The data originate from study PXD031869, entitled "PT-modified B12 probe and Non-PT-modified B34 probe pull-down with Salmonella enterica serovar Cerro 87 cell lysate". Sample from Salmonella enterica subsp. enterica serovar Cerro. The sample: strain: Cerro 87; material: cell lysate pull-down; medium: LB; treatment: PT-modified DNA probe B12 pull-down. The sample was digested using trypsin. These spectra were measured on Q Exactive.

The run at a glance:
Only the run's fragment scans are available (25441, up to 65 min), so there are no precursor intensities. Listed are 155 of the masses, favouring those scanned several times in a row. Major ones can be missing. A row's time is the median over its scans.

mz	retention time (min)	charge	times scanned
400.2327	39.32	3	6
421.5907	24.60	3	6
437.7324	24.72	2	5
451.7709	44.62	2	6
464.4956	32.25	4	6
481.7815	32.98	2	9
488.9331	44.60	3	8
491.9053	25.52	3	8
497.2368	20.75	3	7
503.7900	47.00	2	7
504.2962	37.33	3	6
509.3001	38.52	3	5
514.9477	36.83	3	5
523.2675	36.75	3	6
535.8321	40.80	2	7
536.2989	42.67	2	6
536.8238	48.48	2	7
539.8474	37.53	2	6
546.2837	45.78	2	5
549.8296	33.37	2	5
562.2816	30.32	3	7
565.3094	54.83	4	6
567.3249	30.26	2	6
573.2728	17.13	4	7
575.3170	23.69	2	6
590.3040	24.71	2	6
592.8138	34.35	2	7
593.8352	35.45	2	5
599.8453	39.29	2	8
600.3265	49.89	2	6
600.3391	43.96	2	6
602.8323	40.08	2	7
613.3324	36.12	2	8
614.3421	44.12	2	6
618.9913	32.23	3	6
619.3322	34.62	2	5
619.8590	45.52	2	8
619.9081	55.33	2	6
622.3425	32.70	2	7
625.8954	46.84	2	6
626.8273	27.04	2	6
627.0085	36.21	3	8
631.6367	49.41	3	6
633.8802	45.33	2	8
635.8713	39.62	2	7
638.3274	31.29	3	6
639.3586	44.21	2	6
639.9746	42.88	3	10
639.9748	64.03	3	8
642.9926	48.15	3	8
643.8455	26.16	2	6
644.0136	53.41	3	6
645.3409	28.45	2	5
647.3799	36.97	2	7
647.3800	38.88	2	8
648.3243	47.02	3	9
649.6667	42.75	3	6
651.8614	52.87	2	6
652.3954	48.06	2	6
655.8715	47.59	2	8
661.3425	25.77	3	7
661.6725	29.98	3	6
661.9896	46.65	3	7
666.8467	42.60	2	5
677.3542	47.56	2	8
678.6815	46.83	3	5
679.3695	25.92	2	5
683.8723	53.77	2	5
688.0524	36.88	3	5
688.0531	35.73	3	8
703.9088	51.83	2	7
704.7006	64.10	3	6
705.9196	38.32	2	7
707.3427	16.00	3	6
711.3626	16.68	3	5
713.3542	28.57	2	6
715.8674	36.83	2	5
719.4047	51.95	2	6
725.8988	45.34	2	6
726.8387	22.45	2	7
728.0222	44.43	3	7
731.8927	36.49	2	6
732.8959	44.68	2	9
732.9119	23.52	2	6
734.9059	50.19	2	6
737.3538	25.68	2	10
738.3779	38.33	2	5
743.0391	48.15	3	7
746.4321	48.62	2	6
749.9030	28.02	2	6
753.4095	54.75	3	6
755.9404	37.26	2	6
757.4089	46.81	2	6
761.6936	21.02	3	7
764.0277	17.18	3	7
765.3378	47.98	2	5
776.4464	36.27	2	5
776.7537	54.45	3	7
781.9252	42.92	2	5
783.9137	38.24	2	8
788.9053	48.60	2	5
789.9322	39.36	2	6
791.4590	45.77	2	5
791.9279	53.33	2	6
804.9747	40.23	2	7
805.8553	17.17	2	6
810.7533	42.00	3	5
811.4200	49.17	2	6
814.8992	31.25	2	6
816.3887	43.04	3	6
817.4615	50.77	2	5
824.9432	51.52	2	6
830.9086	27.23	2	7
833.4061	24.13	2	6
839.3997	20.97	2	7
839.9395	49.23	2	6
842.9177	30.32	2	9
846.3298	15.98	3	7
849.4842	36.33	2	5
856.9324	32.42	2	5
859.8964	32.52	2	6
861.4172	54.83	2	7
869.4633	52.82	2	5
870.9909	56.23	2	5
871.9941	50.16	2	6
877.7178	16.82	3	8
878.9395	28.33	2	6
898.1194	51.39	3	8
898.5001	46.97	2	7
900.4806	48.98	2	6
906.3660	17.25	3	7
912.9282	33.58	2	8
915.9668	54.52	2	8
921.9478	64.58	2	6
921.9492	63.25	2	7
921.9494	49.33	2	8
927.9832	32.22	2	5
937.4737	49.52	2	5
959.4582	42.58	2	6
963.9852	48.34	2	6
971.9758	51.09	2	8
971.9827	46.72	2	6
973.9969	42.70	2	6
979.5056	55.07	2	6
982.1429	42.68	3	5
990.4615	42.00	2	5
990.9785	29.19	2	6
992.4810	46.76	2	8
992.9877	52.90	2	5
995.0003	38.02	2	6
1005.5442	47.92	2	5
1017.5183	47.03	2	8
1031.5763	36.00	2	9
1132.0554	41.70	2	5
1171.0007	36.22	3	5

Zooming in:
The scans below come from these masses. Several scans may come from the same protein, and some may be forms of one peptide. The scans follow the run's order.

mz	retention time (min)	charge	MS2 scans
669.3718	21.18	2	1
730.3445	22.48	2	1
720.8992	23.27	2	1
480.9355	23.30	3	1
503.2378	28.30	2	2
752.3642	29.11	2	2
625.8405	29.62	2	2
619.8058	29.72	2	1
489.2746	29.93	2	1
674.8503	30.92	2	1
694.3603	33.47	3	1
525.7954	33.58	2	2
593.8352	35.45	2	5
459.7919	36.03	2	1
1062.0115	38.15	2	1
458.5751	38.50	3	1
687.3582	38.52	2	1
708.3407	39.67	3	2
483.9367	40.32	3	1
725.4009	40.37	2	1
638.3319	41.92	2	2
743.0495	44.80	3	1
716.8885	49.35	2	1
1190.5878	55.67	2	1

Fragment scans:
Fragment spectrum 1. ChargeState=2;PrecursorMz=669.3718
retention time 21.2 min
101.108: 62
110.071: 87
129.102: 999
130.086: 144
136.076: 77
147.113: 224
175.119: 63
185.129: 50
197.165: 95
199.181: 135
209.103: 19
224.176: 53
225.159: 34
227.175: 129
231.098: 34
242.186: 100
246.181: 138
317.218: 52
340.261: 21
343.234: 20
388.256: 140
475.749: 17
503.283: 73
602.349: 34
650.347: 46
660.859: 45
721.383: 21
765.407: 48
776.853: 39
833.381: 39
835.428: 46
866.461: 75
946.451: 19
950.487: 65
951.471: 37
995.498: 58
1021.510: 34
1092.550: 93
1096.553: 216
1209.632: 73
Possible identities: {"KLTETYVDAAVK": "99%"}
Source protein: DUF262 domain-containing protein (A6E75_01280, E2D680)
Fragment annotation:
m/z 101.108: a1
m/z 129.102: y1-18
m/z 130.086: y1-17
m/z 136.076: imm Y
m/z 147.113: y1
m/z 224.176: b2-18
m/z 225.159: b2-17
m/z 231.098: internal TE
m/z 242.186: b2
m/z 246.181: y2
m/z 317.218: y3
m/z 343.234: b3
m/z 388.256: y4
m/z 475.749: b8^2+
m/z 503.283: y5
m/z 602.349: y6
m/z 660.859: parent-17^2+
m/z 765.407: y7
m/z 866.461: y8
m/z 950.487: b8
m/z 995.498: y9
m/z 1021.510: b9
m/z 1092.550: b10
m/z 1096.553: y10
m/z 1209.632: y11

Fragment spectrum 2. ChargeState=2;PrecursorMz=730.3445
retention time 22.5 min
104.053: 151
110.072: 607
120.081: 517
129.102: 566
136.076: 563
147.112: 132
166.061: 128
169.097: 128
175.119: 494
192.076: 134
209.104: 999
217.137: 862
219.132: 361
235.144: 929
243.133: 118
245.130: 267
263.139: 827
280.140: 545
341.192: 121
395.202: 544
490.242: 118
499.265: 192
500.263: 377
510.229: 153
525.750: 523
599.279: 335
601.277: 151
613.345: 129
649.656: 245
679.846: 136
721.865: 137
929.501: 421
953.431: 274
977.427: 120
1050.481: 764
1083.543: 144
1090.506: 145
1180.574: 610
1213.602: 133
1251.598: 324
Possible identities: {"VYFPAEKDDGYR": "99%"}
Source protein: DUF488 domain-containing protein (A6E75_21245, A0A2T9QE81)
Fragment annotation:
m/z 120.081: imm F
m/z 136.076: imm Y
m/z 169.097: internal PA
m/z 175.119: y1
m/z 235.144: a2
m/z 245.130: b2-18
m/z 263.139: b2
m/z 395.202: y3
m/z 510.229: y4
m/z 525.750: y9^2+
m/z 599.279: y10^2+
m/z 953.431: y8
m/z 1050.481: y9

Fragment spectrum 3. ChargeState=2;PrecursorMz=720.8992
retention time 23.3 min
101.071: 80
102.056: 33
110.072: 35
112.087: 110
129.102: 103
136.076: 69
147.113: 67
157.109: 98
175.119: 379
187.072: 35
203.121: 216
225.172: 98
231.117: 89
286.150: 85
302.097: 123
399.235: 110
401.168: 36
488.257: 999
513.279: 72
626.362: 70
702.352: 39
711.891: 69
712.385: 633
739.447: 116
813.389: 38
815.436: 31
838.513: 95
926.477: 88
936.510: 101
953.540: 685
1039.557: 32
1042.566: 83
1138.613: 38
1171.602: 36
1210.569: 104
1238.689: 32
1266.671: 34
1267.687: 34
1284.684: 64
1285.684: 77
Possible identities: {"RIENLLVDGQQR": "99%"}
Source protein: DUF262 domain-containing protein (A6E75_01280, E2D680)
Fragment annotation:
m/z 101.071: imm Q
m/z 102.056: imm E
m/z 112.087: imm R-17
m/z 157.109: y1-18
m/z 175.119: y1
m/z 286.150: y2-17
m/z 399.235: b3
m/z 488.257: y4
m/z 513.279: b4
m/z 626.362: b5
m/z 702.352: y6
m/z 711.891: parent-18^2+
m/z 712.385: parent-17^2+
m/z 739.447: b6
m/z 815.436: y7
m/z 838.513: b7
m/z 936.510: b8-17
m/z 953.540: b8
m/z 1042.566: y9
m/z 1138.613: b10
m/z 1171.602: y10
m/z 1238.689: a11
m/z 1266.671: b11
m/z 1284.684: y11
m/z 1285.684: y11 isotope

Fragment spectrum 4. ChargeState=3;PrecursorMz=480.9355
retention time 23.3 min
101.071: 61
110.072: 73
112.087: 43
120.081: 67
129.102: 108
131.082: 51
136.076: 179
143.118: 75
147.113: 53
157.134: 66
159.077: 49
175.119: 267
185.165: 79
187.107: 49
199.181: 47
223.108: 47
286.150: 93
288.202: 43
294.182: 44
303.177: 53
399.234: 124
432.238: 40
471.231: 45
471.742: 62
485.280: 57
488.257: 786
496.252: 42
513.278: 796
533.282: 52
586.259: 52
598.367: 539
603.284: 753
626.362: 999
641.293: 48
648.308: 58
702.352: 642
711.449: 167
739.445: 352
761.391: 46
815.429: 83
The same neutral mass as scan 3, in a different charge state and at about the same time. Shared peaks include scan 3's b3, b4, b5, b6, y1, y4, y6 and y7.
Possible identities: {"RIENLLVDGQQR": "99%"}
Source protein: DUF262 domain-containing protein (A6E75_01280, E2D680)
Fragment annotation:
m/z 101.071: imm Q
m/z 112.087: imm R-17
m/z 175.119: y1
m/z 286.150: y2-17
m/z 303.177: y2
m/z 399.234: b3
m/z 471.231: y4-17
m/z 485.280: a4
m/z 488.257: y4
m/z 496.252: b4-17
m/z 513.278: b4
m/z 586.259: y5-17
m/z 598.367: a5
m/z 603.284: y5
m/z 626.362: b5
m/z 702.352: y6
m/z 711.449: a6
m/z 739.445: b6
m/z 815.429: y7

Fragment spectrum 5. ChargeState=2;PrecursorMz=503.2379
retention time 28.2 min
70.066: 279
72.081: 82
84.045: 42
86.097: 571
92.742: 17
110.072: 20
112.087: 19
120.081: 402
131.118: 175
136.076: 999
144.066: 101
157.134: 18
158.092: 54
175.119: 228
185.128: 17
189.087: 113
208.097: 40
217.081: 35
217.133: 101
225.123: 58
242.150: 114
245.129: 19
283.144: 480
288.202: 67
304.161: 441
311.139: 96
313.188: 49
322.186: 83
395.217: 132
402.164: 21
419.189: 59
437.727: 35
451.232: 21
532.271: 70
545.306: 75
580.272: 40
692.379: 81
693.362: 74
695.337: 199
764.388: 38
Possible identities: {"YFYLDER": "99%"}
Source protein: DUF262 domain-containing protein (A6E75_01280, E2D680)
Fragment annotation:
m/z 84.045: imm E-18
m/z 86.097: imm L/I
m/z 112.087: imm R-17
m/z 120.081: imm F
m/z 136.076: imm Y
m/z 158.092: y1-17
m/z 175.119: y1
m/z 283.144: a2
m/z 304.161: y2
m/z 311.139: b2
m/z 402.164: y3-17
m/z 419.189: y3
m/z 532.271: y4
m/z 695.337: y5

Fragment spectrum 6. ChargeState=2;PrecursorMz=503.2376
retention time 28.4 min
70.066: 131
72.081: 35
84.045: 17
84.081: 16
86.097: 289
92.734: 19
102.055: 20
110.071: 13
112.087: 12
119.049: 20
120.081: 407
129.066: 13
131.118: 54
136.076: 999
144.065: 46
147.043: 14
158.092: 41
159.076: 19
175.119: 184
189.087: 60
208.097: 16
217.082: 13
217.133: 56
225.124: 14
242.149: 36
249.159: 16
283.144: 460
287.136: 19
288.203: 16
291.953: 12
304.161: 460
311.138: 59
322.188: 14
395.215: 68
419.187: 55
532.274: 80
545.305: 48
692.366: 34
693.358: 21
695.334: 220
Same precursor as scan 5 and at about the same time. Shared peaks include scan 5's b2, y1, y2, y3, y4 and y5.
Possible identities: {"YFYLDER": "99%"}
Source protein: DUF262 domain-containing protein (A6E75_01280, E2D680)
Fragment annotation:
m/z 84.045: imm E-18
m/z 86.097: imm L/I
m/z 102.055: imm E
m/z 112.087: imm R-17
m/z 120.081: imm F
m/z 136.076: imm Y
m/z 158.092: y1-17
m/z 175.119: y1
m/z 283.144: a2
m/z 287.136: y2-17
m/z 304.161: y2
m/z 311.138: b2
m/z 419.187: y3
m/z 532.274: y4
m/z 695.334: y5

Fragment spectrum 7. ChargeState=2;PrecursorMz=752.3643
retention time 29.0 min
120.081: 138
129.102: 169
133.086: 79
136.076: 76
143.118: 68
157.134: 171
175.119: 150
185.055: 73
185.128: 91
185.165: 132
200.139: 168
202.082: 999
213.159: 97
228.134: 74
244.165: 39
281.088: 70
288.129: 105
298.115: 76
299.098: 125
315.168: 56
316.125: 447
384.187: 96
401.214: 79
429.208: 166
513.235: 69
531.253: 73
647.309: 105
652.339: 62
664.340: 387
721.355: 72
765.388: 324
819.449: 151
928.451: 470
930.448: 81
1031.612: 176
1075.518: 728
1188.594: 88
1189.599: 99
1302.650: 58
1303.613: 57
Possible identities: {"NSNIFYTPTYQR": "99%"}
Source protein: DUF262 domain-containing protein (A6E75_01280, E2D680)
Fragment annotation:
m/z 120.081: imm F
m/z 136.076: imm Y
m/z 175.119: y1
m/z 185.055: b2-17
m/z 200.139: internal NI-28
m/z 202.082: b2
m/z 228.134: internal NI
m/z 288.129: a3
m/z 298.115: b3-18
m/z 299.098: b3-17
m/z 315.168: internal SNI
m/z 316.125: b3
m/z 401.214: a4
m/z 429.208: b4
m/z 647.309: y5-17
m/z 664.340: y5
m/z 765.388: y6
m/z 928.451: y7
m/z 1075.518: y8
m/z 1188.594: y9
m/z 1189.599: y9 isotope
m/z 1302.650: y10

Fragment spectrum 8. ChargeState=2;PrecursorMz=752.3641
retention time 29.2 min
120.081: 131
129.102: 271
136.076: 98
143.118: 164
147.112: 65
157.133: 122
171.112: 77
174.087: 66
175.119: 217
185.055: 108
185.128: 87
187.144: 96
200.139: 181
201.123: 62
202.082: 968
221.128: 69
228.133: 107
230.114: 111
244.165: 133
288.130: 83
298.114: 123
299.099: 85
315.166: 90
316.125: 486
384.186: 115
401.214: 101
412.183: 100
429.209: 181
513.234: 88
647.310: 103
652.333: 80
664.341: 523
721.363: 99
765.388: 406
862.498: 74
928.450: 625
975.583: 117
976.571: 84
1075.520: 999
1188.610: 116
Same precursor as scan 7 and at about the same time. The peaks in common include scan 7's b3, b4, y1, y5, y6, y7, y8 and y9.
Possible identities: {"NSNIFYTPTYQR": "99%"}
Source protein: DUF262 domain-containing protein (A6E75_01280, E2D680)
Fragment annotation:
m/z 120.081: imm F
m/z 136.076: imm Y
m/z 174.087: a2
m/z 175.119: y1
m/z 185.055: b2-17
m/z 200.139: internal NI-28
m/z 202.082: b2
m/z 228.133: internal NI
m/z 288.130: a3
m/z 298.114: b3-18
m/z 299.099: b3-17
m/z 315.166: internal SNI
m/z 316.125: b3
m/z 401.214: a4
m/z 412.183: b4-17
m/z 429.209: b4
m/z 647.310: y5-17
m/z 664.341: y5
m/z 765.388: y6
m/z 928.450: y7
m/z 1075.520: y8
m/z 1188.610: y9

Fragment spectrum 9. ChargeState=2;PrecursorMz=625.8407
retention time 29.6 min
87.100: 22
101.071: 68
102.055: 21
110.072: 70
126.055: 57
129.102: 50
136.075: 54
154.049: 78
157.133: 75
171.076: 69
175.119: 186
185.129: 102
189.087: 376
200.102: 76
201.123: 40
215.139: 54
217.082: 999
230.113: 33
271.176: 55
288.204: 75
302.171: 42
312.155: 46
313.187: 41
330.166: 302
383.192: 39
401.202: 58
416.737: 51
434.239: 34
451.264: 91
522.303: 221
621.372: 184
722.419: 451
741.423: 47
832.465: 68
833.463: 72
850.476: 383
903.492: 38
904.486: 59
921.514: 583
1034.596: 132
Possible identities: {"SEIAQTVAYIR": "99%"}
Source protein: DUF262 domain-containing protein (A6E75_01280, E2D680)
Fragment annotation:
m/z 101.071: imm Q
m/z 102.055: imm E
m/z 136.075: imm Y
m/z 157.133: internal IA-28
m/z 175.119: y1
m/z 185.129: internal IA
m/z 189.087: a2
m/z 200.102: internal AQ
m/z 201.123: internal TV
m/z 217.082: b2
m/z 230.113: internal QT
m/z 271.176: y2-17
m/z 288.204: y2
m/z 302.171: a3
m/z 312.155: b3-18
m/z 313.187: internal IAQ
m/z 330.166: b3
m/z 383.192: b4-18
m/z 401.202: b4
m/z 416.737: y7-18^2+
m/z 434.239: y3-17
m/z 451.264: y3
m/z 522.303: y4
m/z 621.372: y5
m/z 722.419: y6
m/z 832.465: y7-18
m/z 833.463: y7-18 isotope
m/z 850.476: y7
m/z 904.486: y8-17
m/z 921.514: y8
m/z 1034.596: y9

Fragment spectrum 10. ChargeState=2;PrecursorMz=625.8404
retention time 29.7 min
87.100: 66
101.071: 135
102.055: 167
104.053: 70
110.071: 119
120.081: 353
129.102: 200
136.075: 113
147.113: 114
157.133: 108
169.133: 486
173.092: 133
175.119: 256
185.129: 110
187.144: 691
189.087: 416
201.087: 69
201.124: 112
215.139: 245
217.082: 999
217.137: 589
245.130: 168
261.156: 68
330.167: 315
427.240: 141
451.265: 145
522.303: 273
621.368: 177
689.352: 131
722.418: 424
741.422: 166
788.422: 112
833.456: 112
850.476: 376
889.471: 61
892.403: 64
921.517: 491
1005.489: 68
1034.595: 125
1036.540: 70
The same precursor as scan 9 and at about the same time. Recurring here: scan 9's y1, y3, y4, y5, y6, y7, y8 and y9.
Possible identities: {"SEIAQTVAYIR": "99%"}
Source protein: DUF262 domain-containing protein (A6E75_01280, E2D680)
Fragment annotation:
m/z 101.071: imm Q
m/z 102.055: imm E
m/z 136.075: imm Y
m/z 157.133: internal IA-28
m/z 175.119: y1
m/z 185.129: internal IA
m/z 189.087: a2
m/z 201.124: internal TV
m/z 217.082: b2
m/z 330.167: b3
m/z 451.265: y3
m/z 522.303: y4
m/z 621.368: y5
m/z 722.418: y6
m/z 833.456: y7-17
m/z 850.476: y7
m/z 921.517: y8
m/z 1034.595: y9

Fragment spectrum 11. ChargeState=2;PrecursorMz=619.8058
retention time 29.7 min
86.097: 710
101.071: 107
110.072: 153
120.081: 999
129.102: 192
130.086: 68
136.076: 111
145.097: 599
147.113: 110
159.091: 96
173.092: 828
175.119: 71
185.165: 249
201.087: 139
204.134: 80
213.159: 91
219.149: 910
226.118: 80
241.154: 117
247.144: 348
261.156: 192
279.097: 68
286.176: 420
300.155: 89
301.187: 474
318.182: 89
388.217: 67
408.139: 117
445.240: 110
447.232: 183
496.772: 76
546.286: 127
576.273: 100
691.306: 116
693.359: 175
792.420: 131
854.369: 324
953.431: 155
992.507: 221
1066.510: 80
Possible identities: {"TALVYDEWNK": "99%"}
Source protein: DUF488 domain-containing protein (A6E75_21245, A0A2T9QE81)
Fragment annotation:
m/z 86.097: imm L/I
m/z 129.102: y1-18
m/z 130.086: y1-17
m/z 136.076: imm Y
m/z 145.097: a2
m/z 147.113: y1
m/z 159.091: imm W
m/z 173.092: b2
m/z 185.165: internal LV-28
m/z 213.159: internal LV
m/z 261.156: y2
m/z 279.097: internal YD
m/z 286.176: b3
m/z 408.139: internal YDE
m/z 447.232: y3
m/z 576.273: y4
m/z 691.306: y5
m/z 854.369: y6
m/z 953.431: y7
m/z 1066.510: y8

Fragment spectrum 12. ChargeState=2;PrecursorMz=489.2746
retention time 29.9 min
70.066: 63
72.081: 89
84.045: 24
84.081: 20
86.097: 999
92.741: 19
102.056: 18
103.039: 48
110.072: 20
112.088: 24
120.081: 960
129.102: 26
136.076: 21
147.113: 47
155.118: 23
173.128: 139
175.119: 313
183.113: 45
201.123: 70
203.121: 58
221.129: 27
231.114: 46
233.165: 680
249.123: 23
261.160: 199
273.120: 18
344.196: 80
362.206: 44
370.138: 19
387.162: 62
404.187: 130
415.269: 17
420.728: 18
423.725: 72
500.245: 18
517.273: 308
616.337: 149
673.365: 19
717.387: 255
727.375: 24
Possible identities: {"LFTVLNDR": "99%"}
Source protein: DUF262 domain-containing protein (A6E75_01280, E2D680)
Fragment annotation:
m/z 72.081: imm V
m/z 86.097: imm L/I
m/z 112.088: imm R-17
m/z 120.081: imm F
m/z 173.128: internal TV-28
m/z 175.119: y1
m/z 183.113: internal TV-18
m/z 201.123: internal TV
m/z 221.129: internal FT-28
m/z 231.114: internal FT-18
m/z 233.165: a2
m/z 249.123: internal FT
m/z 261.160: b2
m/z 273.120: y2-17
m/z 344.196: b3-18
m/z 362.206: b3
m/z 387.162: y3-17
m/z 404.187: y3
m/z 423.725: y7-18^2+
m/z 500.245: y4-17
m/z 517.273: y4
m/z 616.337: y5
m/z 717.387: y6

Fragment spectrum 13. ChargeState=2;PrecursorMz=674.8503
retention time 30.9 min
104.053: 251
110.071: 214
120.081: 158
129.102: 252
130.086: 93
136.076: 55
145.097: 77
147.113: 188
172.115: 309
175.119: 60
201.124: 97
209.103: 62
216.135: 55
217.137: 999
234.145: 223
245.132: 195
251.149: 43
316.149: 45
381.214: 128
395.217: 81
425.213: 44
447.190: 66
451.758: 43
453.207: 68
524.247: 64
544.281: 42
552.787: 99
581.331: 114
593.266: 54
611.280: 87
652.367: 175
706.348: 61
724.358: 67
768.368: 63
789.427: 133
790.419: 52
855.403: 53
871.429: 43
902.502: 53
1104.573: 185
Possible identities: {"MISDLHASIFSK": "99%"}
Source protein: DUF262 domain-containing protein (A6E75_01280, E2D680)
Fragment annotation:
m/z 104.053: imm M
m/z 110.071: imm H
m/z 120.081: imm F
m/z 129.102: y1-18
m/z 130.086: y1-17
m/z 147.113: y1
m/z 201.124: internal IS
m/z 209.103: internal HA
m/z 216.135: y2-18
m/z 217.137: a2
m/z 234.145: y2
m/z 245.132: b2
m/z 251.149: internal LH
m/z 316.149: internal ISD
m/z 381.214: y3
m/z 395.217: y7^2+
m/z 447.190: b4
m/z 451.758: y8^2+
m/z 453.207: internal SDLH
m/z 552.787: y10^2+
m/z 581.331: y5
m/z 652.367: y6
m/z 768.368: b7
m/z 789.427: y7
m/z 855.403: b8
m/z 902.502: y8
m/z 1104.573: y10

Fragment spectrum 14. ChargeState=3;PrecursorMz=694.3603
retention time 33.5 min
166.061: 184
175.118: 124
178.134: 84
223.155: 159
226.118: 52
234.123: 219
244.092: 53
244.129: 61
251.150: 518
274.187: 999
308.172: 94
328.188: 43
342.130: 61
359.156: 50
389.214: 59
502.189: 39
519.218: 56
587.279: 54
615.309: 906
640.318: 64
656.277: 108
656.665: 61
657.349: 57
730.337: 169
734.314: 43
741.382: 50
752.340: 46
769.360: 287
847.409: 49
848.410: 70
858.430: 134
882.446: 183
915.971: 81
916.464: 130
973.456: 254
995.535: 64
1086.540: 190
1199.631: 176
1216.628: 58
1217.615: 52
Possible identities: {"LHGAFNEILLDKDPEDVR": "99%"}
Source protein: DUF262 domain-containing protein (A6E75_01280, E2D680)
Fragment annotation:
m/z 175.118: y1
m/z 223.155: a2
m/z 244.092: internal NE
m/z 244.129: internal DK
m/z 251.150: b2
m/z 274.187: y2
m/z 308.172: b3
m/z 342.130: internal DPE
m/z 359.156: internal DKD
m/z 389.214: y3
m/z 615.309: y5
m/z 640.318: b6
m/z 656.665: y17^3+
m/z 730.337: y6
m/z 752.340: b7-17
m/z 769.360: b7
m/z 858.430: y7
m/z 882.446: b8
m/z 915.971: y16^2+
m/z 973.456: y8
m/z 995.535: b9
m/z 1086.540: y9
m/z 1199.631: y10

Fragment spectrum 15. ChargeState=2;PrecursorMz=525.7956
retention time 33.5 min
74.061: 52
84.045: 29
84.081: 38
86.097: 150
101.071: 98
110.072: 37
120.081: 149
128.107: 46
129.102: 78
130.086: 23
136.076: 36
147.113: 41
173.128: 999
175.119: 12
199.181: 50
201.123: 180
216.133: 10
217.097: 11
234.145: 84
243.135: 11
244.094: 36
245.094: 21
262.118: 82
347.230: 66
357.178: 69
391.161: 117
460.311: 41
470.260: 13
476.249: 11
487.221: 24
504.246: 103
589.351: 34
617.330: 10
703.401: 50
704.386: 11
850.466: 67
Possible identities: {"TVFNELISK": "99%"}
Source protein: DUF262 domain-containing protein (A6E75_01280, E2D680)
Fragment annotation:
m/z 74.061: a1
m/z 84.045: imm E-18
m/z 84.081: imm K-17
m/z 86.097: imm L/I
m/z 120.081: imm F
m/z 129.102: y1-18
m/z 130.086: y1-17
m/z 147.113: y1
m/z 173.128: a2
m/z 201.123: b2
m/z 216.133: y2-18
m/z 234.145: y2
m/z 243.135: internal EL
m/z 244.094: internal NE
m/z 262.118: internal FN
m/z 347.230: y3
m/z 357.178: internal NEL
m/z 391.161: internal FNE
m/z 460.311: y4
m/z 470.260: internal NELI
m/z 504.246: internal FNEL
m/z 589.351: y5
m/z 703.401: y6
m/z 850.466: y7

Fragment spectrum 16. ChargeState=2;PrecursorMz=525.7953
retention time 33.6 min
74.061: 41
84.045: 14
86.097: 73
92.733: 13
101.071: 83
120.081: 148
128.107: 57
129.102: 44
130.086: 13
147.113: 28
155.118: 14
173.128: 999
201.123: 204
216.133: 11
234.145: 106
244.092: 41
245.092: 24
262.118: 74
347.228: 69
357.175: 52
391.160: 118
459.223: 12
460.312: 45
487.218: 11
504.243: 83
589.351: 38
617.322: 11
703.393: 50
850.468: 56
Same precursor as scan 15 and at about the same time. Recurring here: scan 15's b2, y1, y2, y3, y4, y5, y6 and y7.
Possible identities: {"TVFNELISK": "99%"}
Source protein: DUF262 domain-containing protein (A6E75_01280, E2D680)
Fragment annotation:
m/z 74.061: a1
m/z 84.045: imm E-18
m/z 86.097: imm L/I
m/z 120.081: imm F
m/z 129.102: y1-18
m/z 130.086: y1-17
m/z 147.113: y1
m/z 173.128: a2
m/z 201.123: b2
m/z 216.133: y2-18
m/z 234.145: y2
m/z 244.092: internal NE
m/z 262.118: internal FN
m/z 347.228: y3
m/z 357.175: internal NEL
m/z 391.160: internal FNE
m/z 460.312: y4
m/z 504.243: internal FNEL
m/z 589.351: y5
m/z 703.393: y6
m/z 850.468: y7

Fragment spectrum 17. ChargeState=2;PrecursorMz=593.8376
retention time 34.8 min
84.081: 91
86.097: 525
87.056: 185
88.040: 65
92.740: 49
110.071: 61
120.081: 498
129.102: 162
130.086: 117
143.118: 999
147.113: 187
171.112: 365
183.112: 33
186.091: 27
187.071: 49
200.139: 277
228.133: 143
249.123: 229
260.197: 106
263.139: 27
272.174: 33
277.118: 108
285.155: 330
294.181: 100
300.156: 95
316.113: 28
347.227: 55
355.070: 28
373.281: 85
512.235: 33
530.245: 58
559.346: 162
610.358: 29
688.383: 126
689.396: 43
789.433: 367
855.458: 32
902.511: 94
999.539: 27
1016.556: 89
Possible identities: {"GINLTEGELLK": "99%"}
Source protein: DUF262 domain-containing protein (A6E75_01280, E2D680)
Fragment annotation:
m/z 84.081: imm K-17
m/z 86.097: imm L/I
m/z 87.056: imm N
m/z 129.102: y1-18
m/z 130.086: y1-17
m/z 143.118: a2
m/z 147.113: y1
m/z 171.112: b2
m/z 187.071: internal EG
m/z 200.139: internal IN-28
m/z 228.133: internal IN
m/z 260.197: y2
m/z 285.155: b3
m/z 300.156: internal GEL
m/z 316.113: internal EGE
m/z 373.281: y3
m/z 559.346: y5
m/z 688.383: y6
m/z 789.433: y7
m/z 902.511: y8
m/z 999.539: y9-17
m/z 1016.556: y9

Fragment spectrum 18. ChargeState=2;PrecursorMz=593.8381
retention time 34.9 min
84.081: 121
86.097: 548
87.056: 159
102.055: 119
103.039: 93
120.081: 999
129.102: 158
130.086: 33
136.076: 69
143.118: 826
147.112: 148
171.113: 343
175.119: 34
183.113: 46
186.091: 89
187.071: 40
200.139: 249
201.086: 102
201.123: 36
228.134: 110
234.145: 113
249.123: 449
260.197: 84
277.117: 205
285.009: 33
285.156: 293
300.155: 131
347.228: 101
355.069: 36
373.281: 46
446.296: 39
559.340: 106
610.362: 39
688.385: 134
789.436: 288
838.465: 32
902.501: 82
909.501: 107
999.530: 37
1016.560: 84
The same precursor as scan 17 and at about the same time. The peaks in common include that scan's b3, y1, y2, y3, y5, y6, y7 and y9.
Possible identities: {"GINLTEGELLK": "99%"}
Source protein: DUF262 domain-containing protein (A6E75_01280, E2D680)
Fragment annotation:
m/z 84.081: imm K-17
m/z 86.097: imm L/I
m/z 87.056: imm N
m/z 102.055: imm E
m/z 129.102: y1-18
m/z 130.086: y1-17
m/z 143.118: a2
m/z 147.112: y1
m/z 171.113: b2
m/z 187.071: internal EG
m/z 200.139: internal IN-28
m/z 228.134: internal IN
m/z 260.197: y2
m/z 285.156: b3
m/z 300.155: internal GEL
m/z 373.281: y3
m/z 559.340: y5
m/z 688.385: y6
m/z 789.436: y7
m/z 999.530: y9-17
m/z 1016.560: y9

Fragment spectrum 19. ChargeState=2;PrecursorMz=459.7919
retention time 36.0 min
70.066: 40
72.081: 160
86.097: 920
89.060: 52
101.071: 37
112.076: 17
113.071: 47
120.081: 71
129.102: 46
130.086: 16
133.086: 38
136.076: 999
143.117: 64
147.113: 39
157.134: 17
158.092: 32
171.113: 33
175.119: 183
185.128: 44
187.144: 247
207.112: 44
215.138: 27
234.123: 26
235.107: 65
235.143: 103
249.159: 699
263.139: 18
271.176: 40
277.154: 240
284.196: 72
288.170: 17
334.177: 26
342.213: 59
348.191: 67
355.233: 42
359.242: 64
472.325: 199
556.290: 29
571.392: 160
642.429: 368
Possible identities: {"LYAVLALR": "99%"}
Source protein: DUF262 domain-containing protein (A6E75_01280, E2D680)
Fragment annotation:
m/z 72.081: imm V
m/z 86.097: imm L/I
m/z 136.076: imm Y
m/z 143.117: internal AV-28
m/z 157.134: internal LA-28
m/z 158.092: y1-17
m/z 171.113: internal AV
m/z 175.119: y1
m/z 185.128: internal LA
m/z 207.112: internal YA-28
m/z 235.107: internal YA
m/z 249.159: a2
m/z 271.176: y2-17
m/z 277.154: b2
m/z 284.196: internal AVL
m/z 334.177: internal YAV
m/z 342.213: y3-17
m/z 348.191: b3
m/z 355.233: internal AVLA
m/z 359.242: y3
m/z 472.325: y4
m/z 571.392: y5
m/z 642.429: y6

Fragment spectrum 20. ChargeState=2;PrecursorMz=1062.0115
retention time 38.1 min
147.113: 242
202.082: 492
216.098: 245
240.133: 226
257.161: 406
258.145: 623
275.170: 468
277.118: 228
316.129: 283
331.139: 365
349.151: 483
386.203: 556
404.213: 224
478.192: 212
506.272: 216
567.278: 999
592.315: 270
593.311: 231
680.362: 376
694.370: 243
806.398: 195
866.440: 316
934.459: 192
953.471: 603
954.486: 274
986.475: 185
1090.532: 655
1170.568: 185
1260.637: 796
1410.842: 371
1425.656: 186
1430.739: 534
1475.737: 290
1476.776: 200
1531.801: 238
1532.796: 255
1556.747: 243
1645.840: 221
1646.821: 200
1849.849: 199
Possible identities: {"NSFENTGIGIHSWIYEQK": "99%"}
Source protein: DUF262 domain-containing protein (A6E75_01280, E2D680)
Fragment annotation:
m/z 147.113: y1
m/z 202.082: b2
m/z 216.098: internal NT
m/z 257.161: y2-18
m/z 258.145: y2-17
m/z 275.170: y2
m/z 277.118: internal FE
m/z 331.139: b3-18
m/z 349.151: b3
m/z 386.203: y3-18
m/z 404.213: y3
m/z 478.192: b4
m/z 567.278: y4
m/z 593.311: y9-18^2+
m/z 680.362: y5
m/z 866.440: y6
m/z 953.471: y7
m/z 1090.532: y8
m/z 1260.637: y10
m/z 1425.656: b13-18
m/z 1430.739: y12
m/z 1531.801: y13
m/z 1532.796: y13 isotope
m/z 1556.747: b14
m/z 1645.840: y14

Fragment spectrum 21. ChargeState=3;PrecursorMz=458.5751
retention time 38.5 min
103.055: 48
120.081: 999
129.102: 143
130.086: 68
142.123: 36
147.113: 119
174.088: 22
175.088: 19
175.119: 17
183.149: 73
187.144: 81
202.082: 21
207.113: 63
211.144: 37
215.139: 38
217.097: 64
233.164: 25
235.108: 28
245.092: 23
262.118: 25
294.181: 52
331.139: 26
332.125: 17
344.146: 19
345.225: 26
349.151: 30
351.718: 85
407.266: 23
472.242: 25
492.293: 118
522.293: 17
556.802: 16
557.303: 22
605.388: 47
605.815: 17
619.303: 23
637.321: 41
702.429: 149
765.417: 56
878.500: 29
Possible identities: {"FNSFIKDDLFK": "99%"}
Source protein: DUF262 domain-containing protein (A6E75_01280, E2D680)
Fragment annotation:
m/z 120.081: imm F
m/z 129.102: y1-18
m/z 130.086: y1-17
m/z 147.113: y1
m/z 174.088: internal NS-28
m/z 202.082: internal NS
m/z 207.113: internal SF-28
m/z 217.097: internal SF-18
m/z 235.108: internal SF
m/z 245.092: b2-17
m/z 262.118: b2
m/z 294.181: y2
m/z 331.139: b3-18
m/z 332.125: b3-17
m/z 344.146: internal DDL
m/z 349.151: b3
m/z 407.266: y3
m/z 472.242: internal IKDD
m/z 522.293: y4
m/z 556.802: y9^2+
m/z 557.303: y9^2+ isotope
m/z 619.303: y5-18
m/z 637.321: y5
m/z 765.417: y6
m/z 878.500: y7

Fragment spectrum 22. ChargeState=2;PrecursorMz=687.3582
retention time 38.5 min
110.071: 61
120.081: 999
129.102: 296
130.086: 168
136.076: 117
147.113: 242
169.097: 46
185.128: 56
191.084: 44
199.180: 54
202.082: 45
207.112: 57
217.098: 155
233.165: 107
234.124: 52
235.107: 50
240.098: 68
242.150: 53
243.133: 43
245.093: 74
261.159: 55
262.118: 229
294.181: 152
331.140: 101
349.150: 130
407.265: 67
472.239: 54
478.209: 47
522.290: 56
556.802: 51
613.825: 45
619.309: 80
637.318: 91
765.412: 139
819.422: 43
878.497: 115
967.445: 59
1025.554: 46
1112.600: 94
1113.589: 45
Same neutral mass as scan 21, at another charge and at about the same time. Shared peaks include scan 21's y1, y2, y3, y4, y5, y6, y7 and y9^2+.
Possible identities: {"FNSFIKDDLFK": "99%"}
Source protein: DUF262 domain-containing protein (A6E75_01280, E2D680)
Fragment annotation:
m/z 120.081: imm F
m/z 129.102: y1-18
m/z 130.086: y1-17
m/z 147.113: y1
m/z 202.082: internal NS
m/z 207.112: internal SF-28
m/z 217.098: internal SF-18
m/z 233.165: internal FI-28
m/z 234.124: a2
m/z 235.107: internal SF
m/z 245.093: b2-17
m/z 261.159: internal FI
m/z 262.118: b2
m/z 294.181: y2
m/z 331.140: b3-18
m/z 349.150: b3
m/z 407.265: y3
m/z 472.239: internal IKDD
m/z 478.209: b4-18
m/z 522.290: y4
m/z 556.802: y9^2+
m/z 613.825: y10^2+
m/z 619.309: y5-18
m/z 637.318: y5
m/z 765.412: y6
m/z 878.497: y7
m/z 967.445: b8
m/z 1112.600: y9

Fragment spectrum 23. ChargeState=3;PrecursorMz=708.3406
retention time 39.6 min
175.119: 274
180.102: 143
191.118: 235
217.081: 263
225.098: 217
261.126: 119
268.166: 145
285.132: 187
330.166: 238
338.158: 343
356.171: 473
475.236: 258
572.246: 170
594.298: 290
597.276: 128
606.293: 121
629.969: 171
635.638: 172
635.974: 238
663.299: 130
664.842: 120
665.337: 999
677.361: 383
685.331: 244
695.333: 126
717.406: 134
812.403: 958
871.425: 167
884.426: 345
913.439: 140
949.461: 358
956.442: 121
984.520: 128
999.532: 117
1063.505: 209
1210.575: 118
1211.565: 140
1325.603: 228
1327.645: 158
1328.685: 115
Possible identities: {"AFHSELIDFNHFAQQYR": "99%"}
Source protein: DUF488 domain-containing protein (A6E75_21245, A0A2T9QE81)
Fragment annotation:
m/z 175.119: y1
m/z 191.118: a2
m/z 217.081: internal SE
m/z 225.098: internal HS
m/z 330.166: internal SEL
m/z 338.158: b3-18
m/z 356.171: b3
m/z 475.236: y7^2+
m/z 572.246: b5
m/z 594.298: y4
m/z 597.276: y9-17^2+
m/z 635.638: y15^3+
m/z 635.974: y15^3+ isotope
m/z 663.299: y10^2+
m/z 665.337: y5
m/z 685.331: b6
m/z 812.403: y6
m/z 884.426: y14^2+
m/z 913.439: b8
m/z 949.461: y7
m/z 1063.505: y8
m/z 1210.575: y9
m/z 1325.603: y10

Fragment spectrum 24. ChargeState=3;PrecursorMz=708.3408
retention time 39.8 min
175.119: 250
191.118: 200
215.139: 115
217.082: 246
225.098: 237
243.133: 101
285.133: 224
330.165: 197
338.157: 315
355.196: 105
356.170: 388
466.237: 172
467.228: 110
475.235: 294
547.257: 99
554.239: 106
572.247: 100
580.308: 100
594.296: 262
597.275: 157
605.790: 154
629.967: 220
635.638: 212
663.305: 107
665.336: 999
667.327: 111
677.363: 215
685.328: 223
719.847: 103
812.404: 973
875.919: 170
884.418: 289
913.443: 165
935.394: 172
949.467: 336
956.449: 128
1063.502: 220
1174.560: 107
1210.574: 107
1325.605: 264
The same precursor as scan 23 and at about the same time. Shared peaks include scan 23's y7, y7^2+, y8, y9, y10, y10^2+, y14^2+ and y15^3+.
Possible identities: {"AFHSELIDFNHFAQQYR": "99%"}
Source protein: DUF488 domain-containing protein (A6E75_21245, A0A2T9QE81)
Fragment annotation:
m/z 175.119: y1
m/z 191.118: a2
m/z 215.139: internal EL-28
m/z 217.082: internal SE
m/z 225.098: internal HS
m/z 243.133: internal EL
m/z 285.133: internal FH
m/z 330.165: internal SEL
m/z 338.157: b3-18
m/z 356.170: b3
m/z 466.237: y3
m/z 467.228: internal HSEL
m/z 475.235: y7^2+
m/z 554.239: b5-18
m/z 572.247: b5
m/z 594.296: y4
m/z 597.275: y9-17^2+
m/z 605.790: y9^2+
m/z 635.638: y15^3+
m/z 663.305: y10^2+
m/z 665.336: y5
m/z 667.327: b6-18
m/z 685.328: b6
m/z 719.847: y11^2+
m/z 812.404: y6
m/z 875.919: y14-17^2+
m/z 884.418: y14^2+
m/z 913.443: b8
m/z 949.467: y7
m/z 1063.502: y8
m/z 1174.560: b10
m/z 1210.574: y9
m/z 1325.605: y10

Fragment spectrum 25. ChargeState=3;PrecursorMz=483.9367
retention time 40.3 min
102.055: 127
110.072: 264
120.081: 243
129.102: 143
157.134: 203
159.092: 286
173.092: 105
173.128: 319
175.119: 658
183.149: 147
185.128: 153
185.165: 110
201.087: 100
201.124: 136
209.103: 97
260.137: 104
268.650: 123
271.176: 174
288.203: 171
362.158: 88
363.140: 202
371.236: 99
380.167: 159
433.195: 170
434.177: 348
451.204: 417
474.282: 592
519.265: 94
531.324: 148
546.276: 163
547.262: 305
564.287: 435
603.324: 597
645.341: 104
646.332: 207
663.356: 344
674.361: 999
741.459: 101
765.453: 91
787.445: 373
Possible identities: {"QNHAIVLAEWLR": "99%"}
Source protein: DUF488 domain-containing protein (A6E75_21245, A0A2T9QE81)
Fragment annotation:
m/z 102.055: imm E
m/z 110.072: imm H
m/z 157.134: internal AI-28
m/z 159.092: imm W
m/z 173.092: internal AE-28
m/z 175.119: y1
m/z 185.128: internal AI
m/z 201.087: internal AE
m/z 209.103: internal HA
m/z 271.176: y2-17
m/z 288.203: y2
m/z 362.158: b3-18
m/z 363.140: b3-17
m/z 380.167: b3
m/z 433.195: b4-18
m/z 434.177: b4-17
m/z 451.204: b4
m/z 474.282: y3
m/z 546.276: b5-18
m/z 547.262: b5-17
m/z 564.287: b5
m/z 603.324: y4
m/z 645.341: b6-18
m/z 646.332: b6-17
m/z 663.356: b6
m/z 674.361: y5
m/z 787.445: y6

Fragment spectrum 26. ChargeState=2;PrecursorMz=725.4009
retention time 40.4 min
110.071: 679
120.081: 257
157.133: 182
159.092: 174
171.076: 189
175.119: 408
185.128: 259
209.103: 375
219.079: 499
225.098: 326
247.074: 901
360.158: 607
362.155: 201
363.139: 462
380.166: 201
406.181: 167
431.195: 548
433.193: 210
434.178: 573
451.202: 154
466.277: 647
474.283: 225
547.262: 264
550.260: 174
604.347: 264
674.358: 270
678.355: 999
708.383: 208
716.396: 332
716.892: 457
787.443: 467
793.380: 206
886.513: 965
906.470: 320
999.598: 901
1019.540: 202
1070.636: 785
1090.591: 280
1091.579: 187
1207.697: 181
The same neutral mass as scan 25, in a different charge state and at about the same time. Recurring here: that scan's b3, b4, y1, y3, y5 and y6.
Possible identities: {"QNHAIVLAEWLR": "99%"}
Source protein: DUF488 domain-containing protein (A6E75_21245, A0A2T9QE81)
Fragment annotation:
m/z 110.071: imm H
m/z 157.133: internal AI-28
m/z 159.092: imm W
m/z 175.119: y1
m/z 185.128: internal AI
m/z 209.103: internal HA
m/z 225.098: b2-18
m/z 362.155: b3-18
m/z 363.139: b3-17
m/z 380.166: b3
m/z 433.193: b4-18
m/z 434.178: b4-17
m/z 451.202: b4
m/z 474.283: y3
m/z 547.262: b5-17
m/z 604.347: y10^2+
m/z 674.358: y5
m/z 716.396: parent-18^2+
m/z 716.892: parent-17^2+
m/z 787.443: y6
m/z 886.513: y7
m/z 999.598: y8
m/z 1070.636: y9
m/z 1207.697: y10

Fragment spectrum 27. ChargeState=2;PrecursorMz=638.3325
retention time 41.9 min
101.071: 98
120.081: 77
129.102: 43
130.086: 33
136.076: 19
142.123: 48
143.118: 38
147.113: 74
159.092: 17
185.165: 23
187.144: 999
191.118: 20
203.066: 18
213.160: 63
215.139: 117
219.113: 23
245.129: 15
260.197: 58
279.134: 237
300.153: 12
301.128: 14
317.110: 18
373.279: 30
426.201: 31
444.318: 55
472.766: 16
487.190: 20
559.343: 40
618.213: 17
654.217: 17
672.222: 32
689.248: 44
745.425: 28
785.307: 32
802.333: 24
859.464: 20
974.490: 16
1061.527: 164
Possible identities: {"TISDNWDAILK": "99%"}
Source protein: DUF262 domain-containing protein (A6E75_01280, E2D680)
Fragment annotation:
m/z 129.102: y1-18
m/z 130.086: y1-17
m/z 147.113: y1
m/z 159.092: imm W
m/z 187.144: a2
m/z 203.066: internal SD
m/z 215.139: b2
m/z 260.197: y2
m/z 300.153: internal DAI
m/z 301.128: internal NW
m/z 317.110: internal SDN
m/z 373.279: y3
m/z 444.318: y4
m/z 487.190: internal NWDA
m/z 559.343: y5
m/z 745.425: y6
m/z 859.464: y7
m/z 974.490: y8
m/z 1061.527: y9

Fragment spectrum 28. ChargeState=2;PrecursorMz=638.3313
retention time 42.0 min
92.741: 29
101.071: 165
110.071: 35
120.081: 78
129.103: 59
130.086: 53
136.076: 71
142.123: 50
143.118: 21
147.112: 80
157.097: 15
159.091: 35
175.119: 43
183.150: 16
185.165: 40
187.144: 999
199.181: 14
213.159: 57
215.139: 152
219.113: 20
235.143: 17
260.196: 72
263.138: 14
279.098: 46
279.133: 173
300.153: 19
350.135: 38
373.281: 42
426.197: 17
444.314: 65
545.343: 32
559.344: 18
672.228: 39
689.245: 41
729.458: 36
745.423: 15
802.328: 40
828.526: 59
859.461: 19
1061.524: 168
The same precursor as scan 27 and at about the same time. Shared peaks include that scan's y1, y2, y3, y4, y5, y6, y7 and y9.
Possible identities: {"TISDNWDAILK": "99%"}
Source protein: DUF262 domain-containing protein (A6E75_01280, E2D680)
Fragment annotation:
m/z 129.103: y1-18
m/z 130.086: y1-17
m/z 147.112: y1
m/z 159.091: imm W
m/z 187.144: a2
m/z 215.139: b2
m/z 260.196: y2
m/z 300.153: internal DAI
m/z 373.281: y3
m/z 444.314: y4
m/z 559.344: y5
m/z 745.423: y6
m/z 859.461: y7
m/z 1061.524: y9
Probable second peptide in the scan: YDAVVALGTVIR (2+, m/z 638.87): y1 175.119, b2 279.098, b3 350.135, y5 545.343, y7 729.458, y8 828.526

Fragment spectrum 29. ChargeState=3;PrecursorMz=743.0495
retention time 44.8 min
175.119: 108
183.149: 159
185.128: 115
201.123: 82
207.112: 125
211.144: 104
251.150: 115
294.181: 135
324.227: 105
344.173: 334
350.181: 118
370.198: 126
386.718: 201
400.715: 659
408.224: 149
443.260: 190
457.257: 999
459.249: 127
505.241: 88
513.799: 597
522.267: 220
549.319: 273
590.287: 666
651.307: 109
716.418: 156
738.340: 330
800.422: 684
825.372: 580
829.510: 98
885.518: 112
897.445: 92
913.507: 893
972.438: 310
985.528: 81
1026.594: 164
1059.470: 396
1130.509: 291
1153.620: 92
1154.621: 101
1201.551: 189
Possible identities: {"HLHAMPLLLAASFSSENNFK": "99%"}
Source protein: DUF262 domain-containing protein (A6E75_01280, E2D680)
Fragment annotation:
m/z 183.149: internal PL-28
m/z 185.128: internal LA
m/z 211.144: internal PL
m/z 251.150: b2
m/z 294.181: y2
m/z 324.227: internal PLL
m/z 344.173: b6^2+
m/z 370.198: b3-18
m/z 400.715: b7^2+
m/z 408.224: y3
m/z 457.257: b8^2+
m/z 459.249: b4
m/z 505.241: y4-17
m/z 513.799: b9^2+
m/z 522.267: y4
m/z 549.319: b10^2+
m/z 590.287: b5
m/z 651.307: y5
m/z 738.340: y6
m/z 800.422: b7
m/z 825.372: y7
m/z 913.507: b8
m/z 972.438: y8
m/z 1026.594: b9
m/z 1059.470: y9
m/z 1130.509: y10
m/z 1201.551: y11

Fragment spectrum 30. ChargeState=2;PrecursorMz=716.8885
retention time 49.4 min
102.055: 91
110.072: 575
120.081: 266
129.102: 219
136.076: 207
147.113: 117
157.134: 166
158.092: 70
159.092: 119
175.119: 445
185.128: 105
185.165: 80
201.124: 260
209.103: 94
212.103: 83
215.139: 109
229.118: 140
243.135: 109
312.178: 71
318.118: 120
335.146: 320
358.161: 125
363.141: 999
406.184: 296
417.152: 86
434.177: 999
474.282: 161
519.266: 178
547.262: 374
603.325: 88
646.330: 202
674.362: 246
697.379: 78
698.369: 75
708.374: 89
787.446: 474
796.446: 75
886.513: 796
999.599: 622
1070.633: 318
Relative to scan 26, the neutral mass is about 17.02 Da lighter. Recurring here: that scan's y1, y3, y5, y6, y7, y8 and y9. Moved by the same mass: that scan's b3 to 363.141, b4 to 434.177.
Possible identities: {"[Gln->pyro-Glu]-QNHAIVLAEWLR": "99%"}
Source protein: DUF488 domain-containing protein (A6E75_21245, A0A2T9QE81)
Fragment annotation:
m/z 102.055: imm E
m/z 110.072: imm H
m/z 157.134: internal AI-28
m/z 158.092: y1-17
m/z 159.092: imm W
m/z 175.119: y1
m/z 185.128: internal AI
m/z 209.103: internal HA
m/z 335.146: a3
m/z 363.141: b3
m/z 406.184: a4
m/z 417.152: b4-17
m/z 434.177: b4
m/z 474.282: y3
m/z 519.266: a5
m/z 547.262: b5
m/z 603.325: y4
m/z 646.330: b6
m/z 674.362: y5
m/z 708.374: parent-17^2+
m/z 787.446: y6
m/z 886.513: y7
m/z 999.599: y8
m/z 1070.633: y9

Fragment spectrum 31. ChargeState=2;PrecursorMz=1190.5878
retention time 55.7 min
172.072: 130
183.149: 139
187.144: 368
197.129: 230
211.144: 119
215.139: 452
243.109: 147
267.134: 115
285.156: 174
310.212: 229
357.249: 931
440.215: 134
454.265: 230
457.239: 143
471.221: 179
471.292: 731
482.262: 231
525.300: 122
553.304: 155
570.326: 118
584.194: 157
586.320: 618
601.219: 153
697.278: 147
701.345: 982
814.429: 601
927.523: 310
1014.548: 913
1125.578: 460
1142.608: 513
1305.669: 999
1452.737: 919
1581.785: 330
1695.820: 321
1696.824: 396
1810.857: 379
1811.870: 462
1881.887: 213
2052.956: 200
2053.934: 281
Possible identities: {"ITIGNADNEFYQSLIDDNPLK": "99%"}
Source protein: DUF262 domain-containing protein (A6E75_01280, E2D680)
Fragment annotation:
m/z 172.072: internal GN
m/z 183.149: internal PL-28
m/z 187.144: a2
m/z 197.129: b2-18
m/z 211.144: internal PL
m/z 215.139: b2
m/z 243.109: internal GNA
m/z 285.156: internal IGN
m/z 310.212: b3-18
m/z 357.249: y3
m/z 440.215: internal DNPL
m/z 454.265: y4-17
m/z 471.292: y4
m/z 482.262: b5-17
m/z 553.304: b6-17
m/z 570.326: b6
m/z 586.320: y5
m/z 701.345: y6
m/z 814.429: y7
m/z 927.523: y8
m/z 1014.548: y9
m/z 1125.578: y10-17
m/z 1142.608: y10
m/z 1305.669: y11
m/z 1452.737: y12
m/z 1581.785: y13
m/z 1695.820: y14
m/z 1696.824: y14 isotope
m/z 1810.857: y15
m/z 1811.870: y15 isotope
m/z 1881.887: y16
m/z 2052.956: y18

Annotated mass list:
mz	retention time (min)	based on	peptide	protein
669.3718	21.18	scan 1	KLTETYVDAAVK	DUF262 domain-containing protein (E2D680)
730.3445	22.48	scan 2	VYFPAEKDDGYR	DUF488 domain-containing protein (A0A2T9QE81)
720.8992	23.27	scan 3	RIENLLVDGQQR	DUF262 domain-containing protein (E2D680)
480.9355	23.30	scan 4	RIENLLVDGQQR	DUF262 domain-containing protein (E2D680)
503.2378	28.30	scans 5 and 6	YFYLDER	DUF262 domain-containing protein (E2D680)
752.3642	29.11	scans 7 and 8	NSNIFYTPTYQR	DUF262 domain-containing protein (E2D680)
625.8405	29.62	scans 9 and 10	SEIAQTVAYIR	DUF262 domain-containing protein (E2D680)
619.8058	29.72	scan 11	TALVYDEWNK	DUF488 domain-containing protein (A0A2T9QE81)
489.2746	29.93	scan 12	LFTVLNDR	DUF262 domain-containing protein (E2D680)
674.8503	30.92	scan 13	MISDLHASIFSK	DUF262 domain-containing protein (E2D680)
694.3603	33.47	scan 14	LHGAFNEILLDKDPEDVR	DUF262 domain-containing protein (E2D680)
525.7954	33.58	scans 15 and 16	TVFNELISK	DUF262 domain-containing protein (E2D680)
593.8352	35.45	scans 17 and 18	GINLTEGELLK	DUF262 domain-containing protein (E2D680)
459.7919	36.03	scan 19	LYAVLALR	DUF262 domain-containing protein (E2D680)
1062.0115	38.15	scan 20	NSFENTGIGIHSWIYEQK	DUF262 domain-containing protein (E2D680)
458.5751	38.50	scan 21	FNSFIKDDLFK	DUF262 domain-containing protein (E2D680)
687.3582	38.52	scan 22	FNSFIKDDLFK	DUF262 domain-containing protein (E2D680)
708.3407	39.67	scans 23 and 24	AFHSELIDFNHFAQQYR	DUF488 domain-containing protein (A0A2T9QE81)
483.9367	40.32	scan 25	QNHAIVLAEWLR	DUF488 domain-containing protein (A0A2T9QE81)
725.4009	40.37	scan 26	QNHAIVLAEWLR	DUF488 domain-containing protein (A0A2T9QE81)
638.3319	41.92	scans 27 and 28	TISDNWDAILK	DUF262 domain-containing protein (E2D680)
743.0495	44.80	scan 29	HLHAMPLLLAASFSSENNFK	DUF262 domain-containing protein (E2D680)
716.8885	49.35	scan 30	[Gln->pyro-Glu]-QNHAIVLAEWLR	DUF488 domain-containing protein (A0A2T9QE81)
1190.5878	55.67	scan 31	ITIGNADNEFYQSLIDDNPLK	DUF262 domain-containing protein (E2D680)

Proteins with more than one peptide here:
- Scans 1, 3, 4, 5, 6, 7, 8, 9, 10, 12, 13, 14, 15, 16, 17, 18, 19, 20, 21, 22, 27, 28, 29 and 31: 16 peptides of DUF262 domain-containing protein (A6E75_01280, E2D680). These scans cover residues 16-27, 76-87, 126-132, 143-163, 179-189, 227-245, 261-271, 305-324, 362-381, 396-415, 428-445, 554-571 and 580-591 of its 596 residues.
- Scans 2, 11, 23, 24, 25, 26 and 30: 4 peptides of DUF488 domain-containing protein (A6E75_21245, A0A2T9QE81). These scans cover residues 8-19, 33-42, 53-69 and 102-113 of its 115 residues.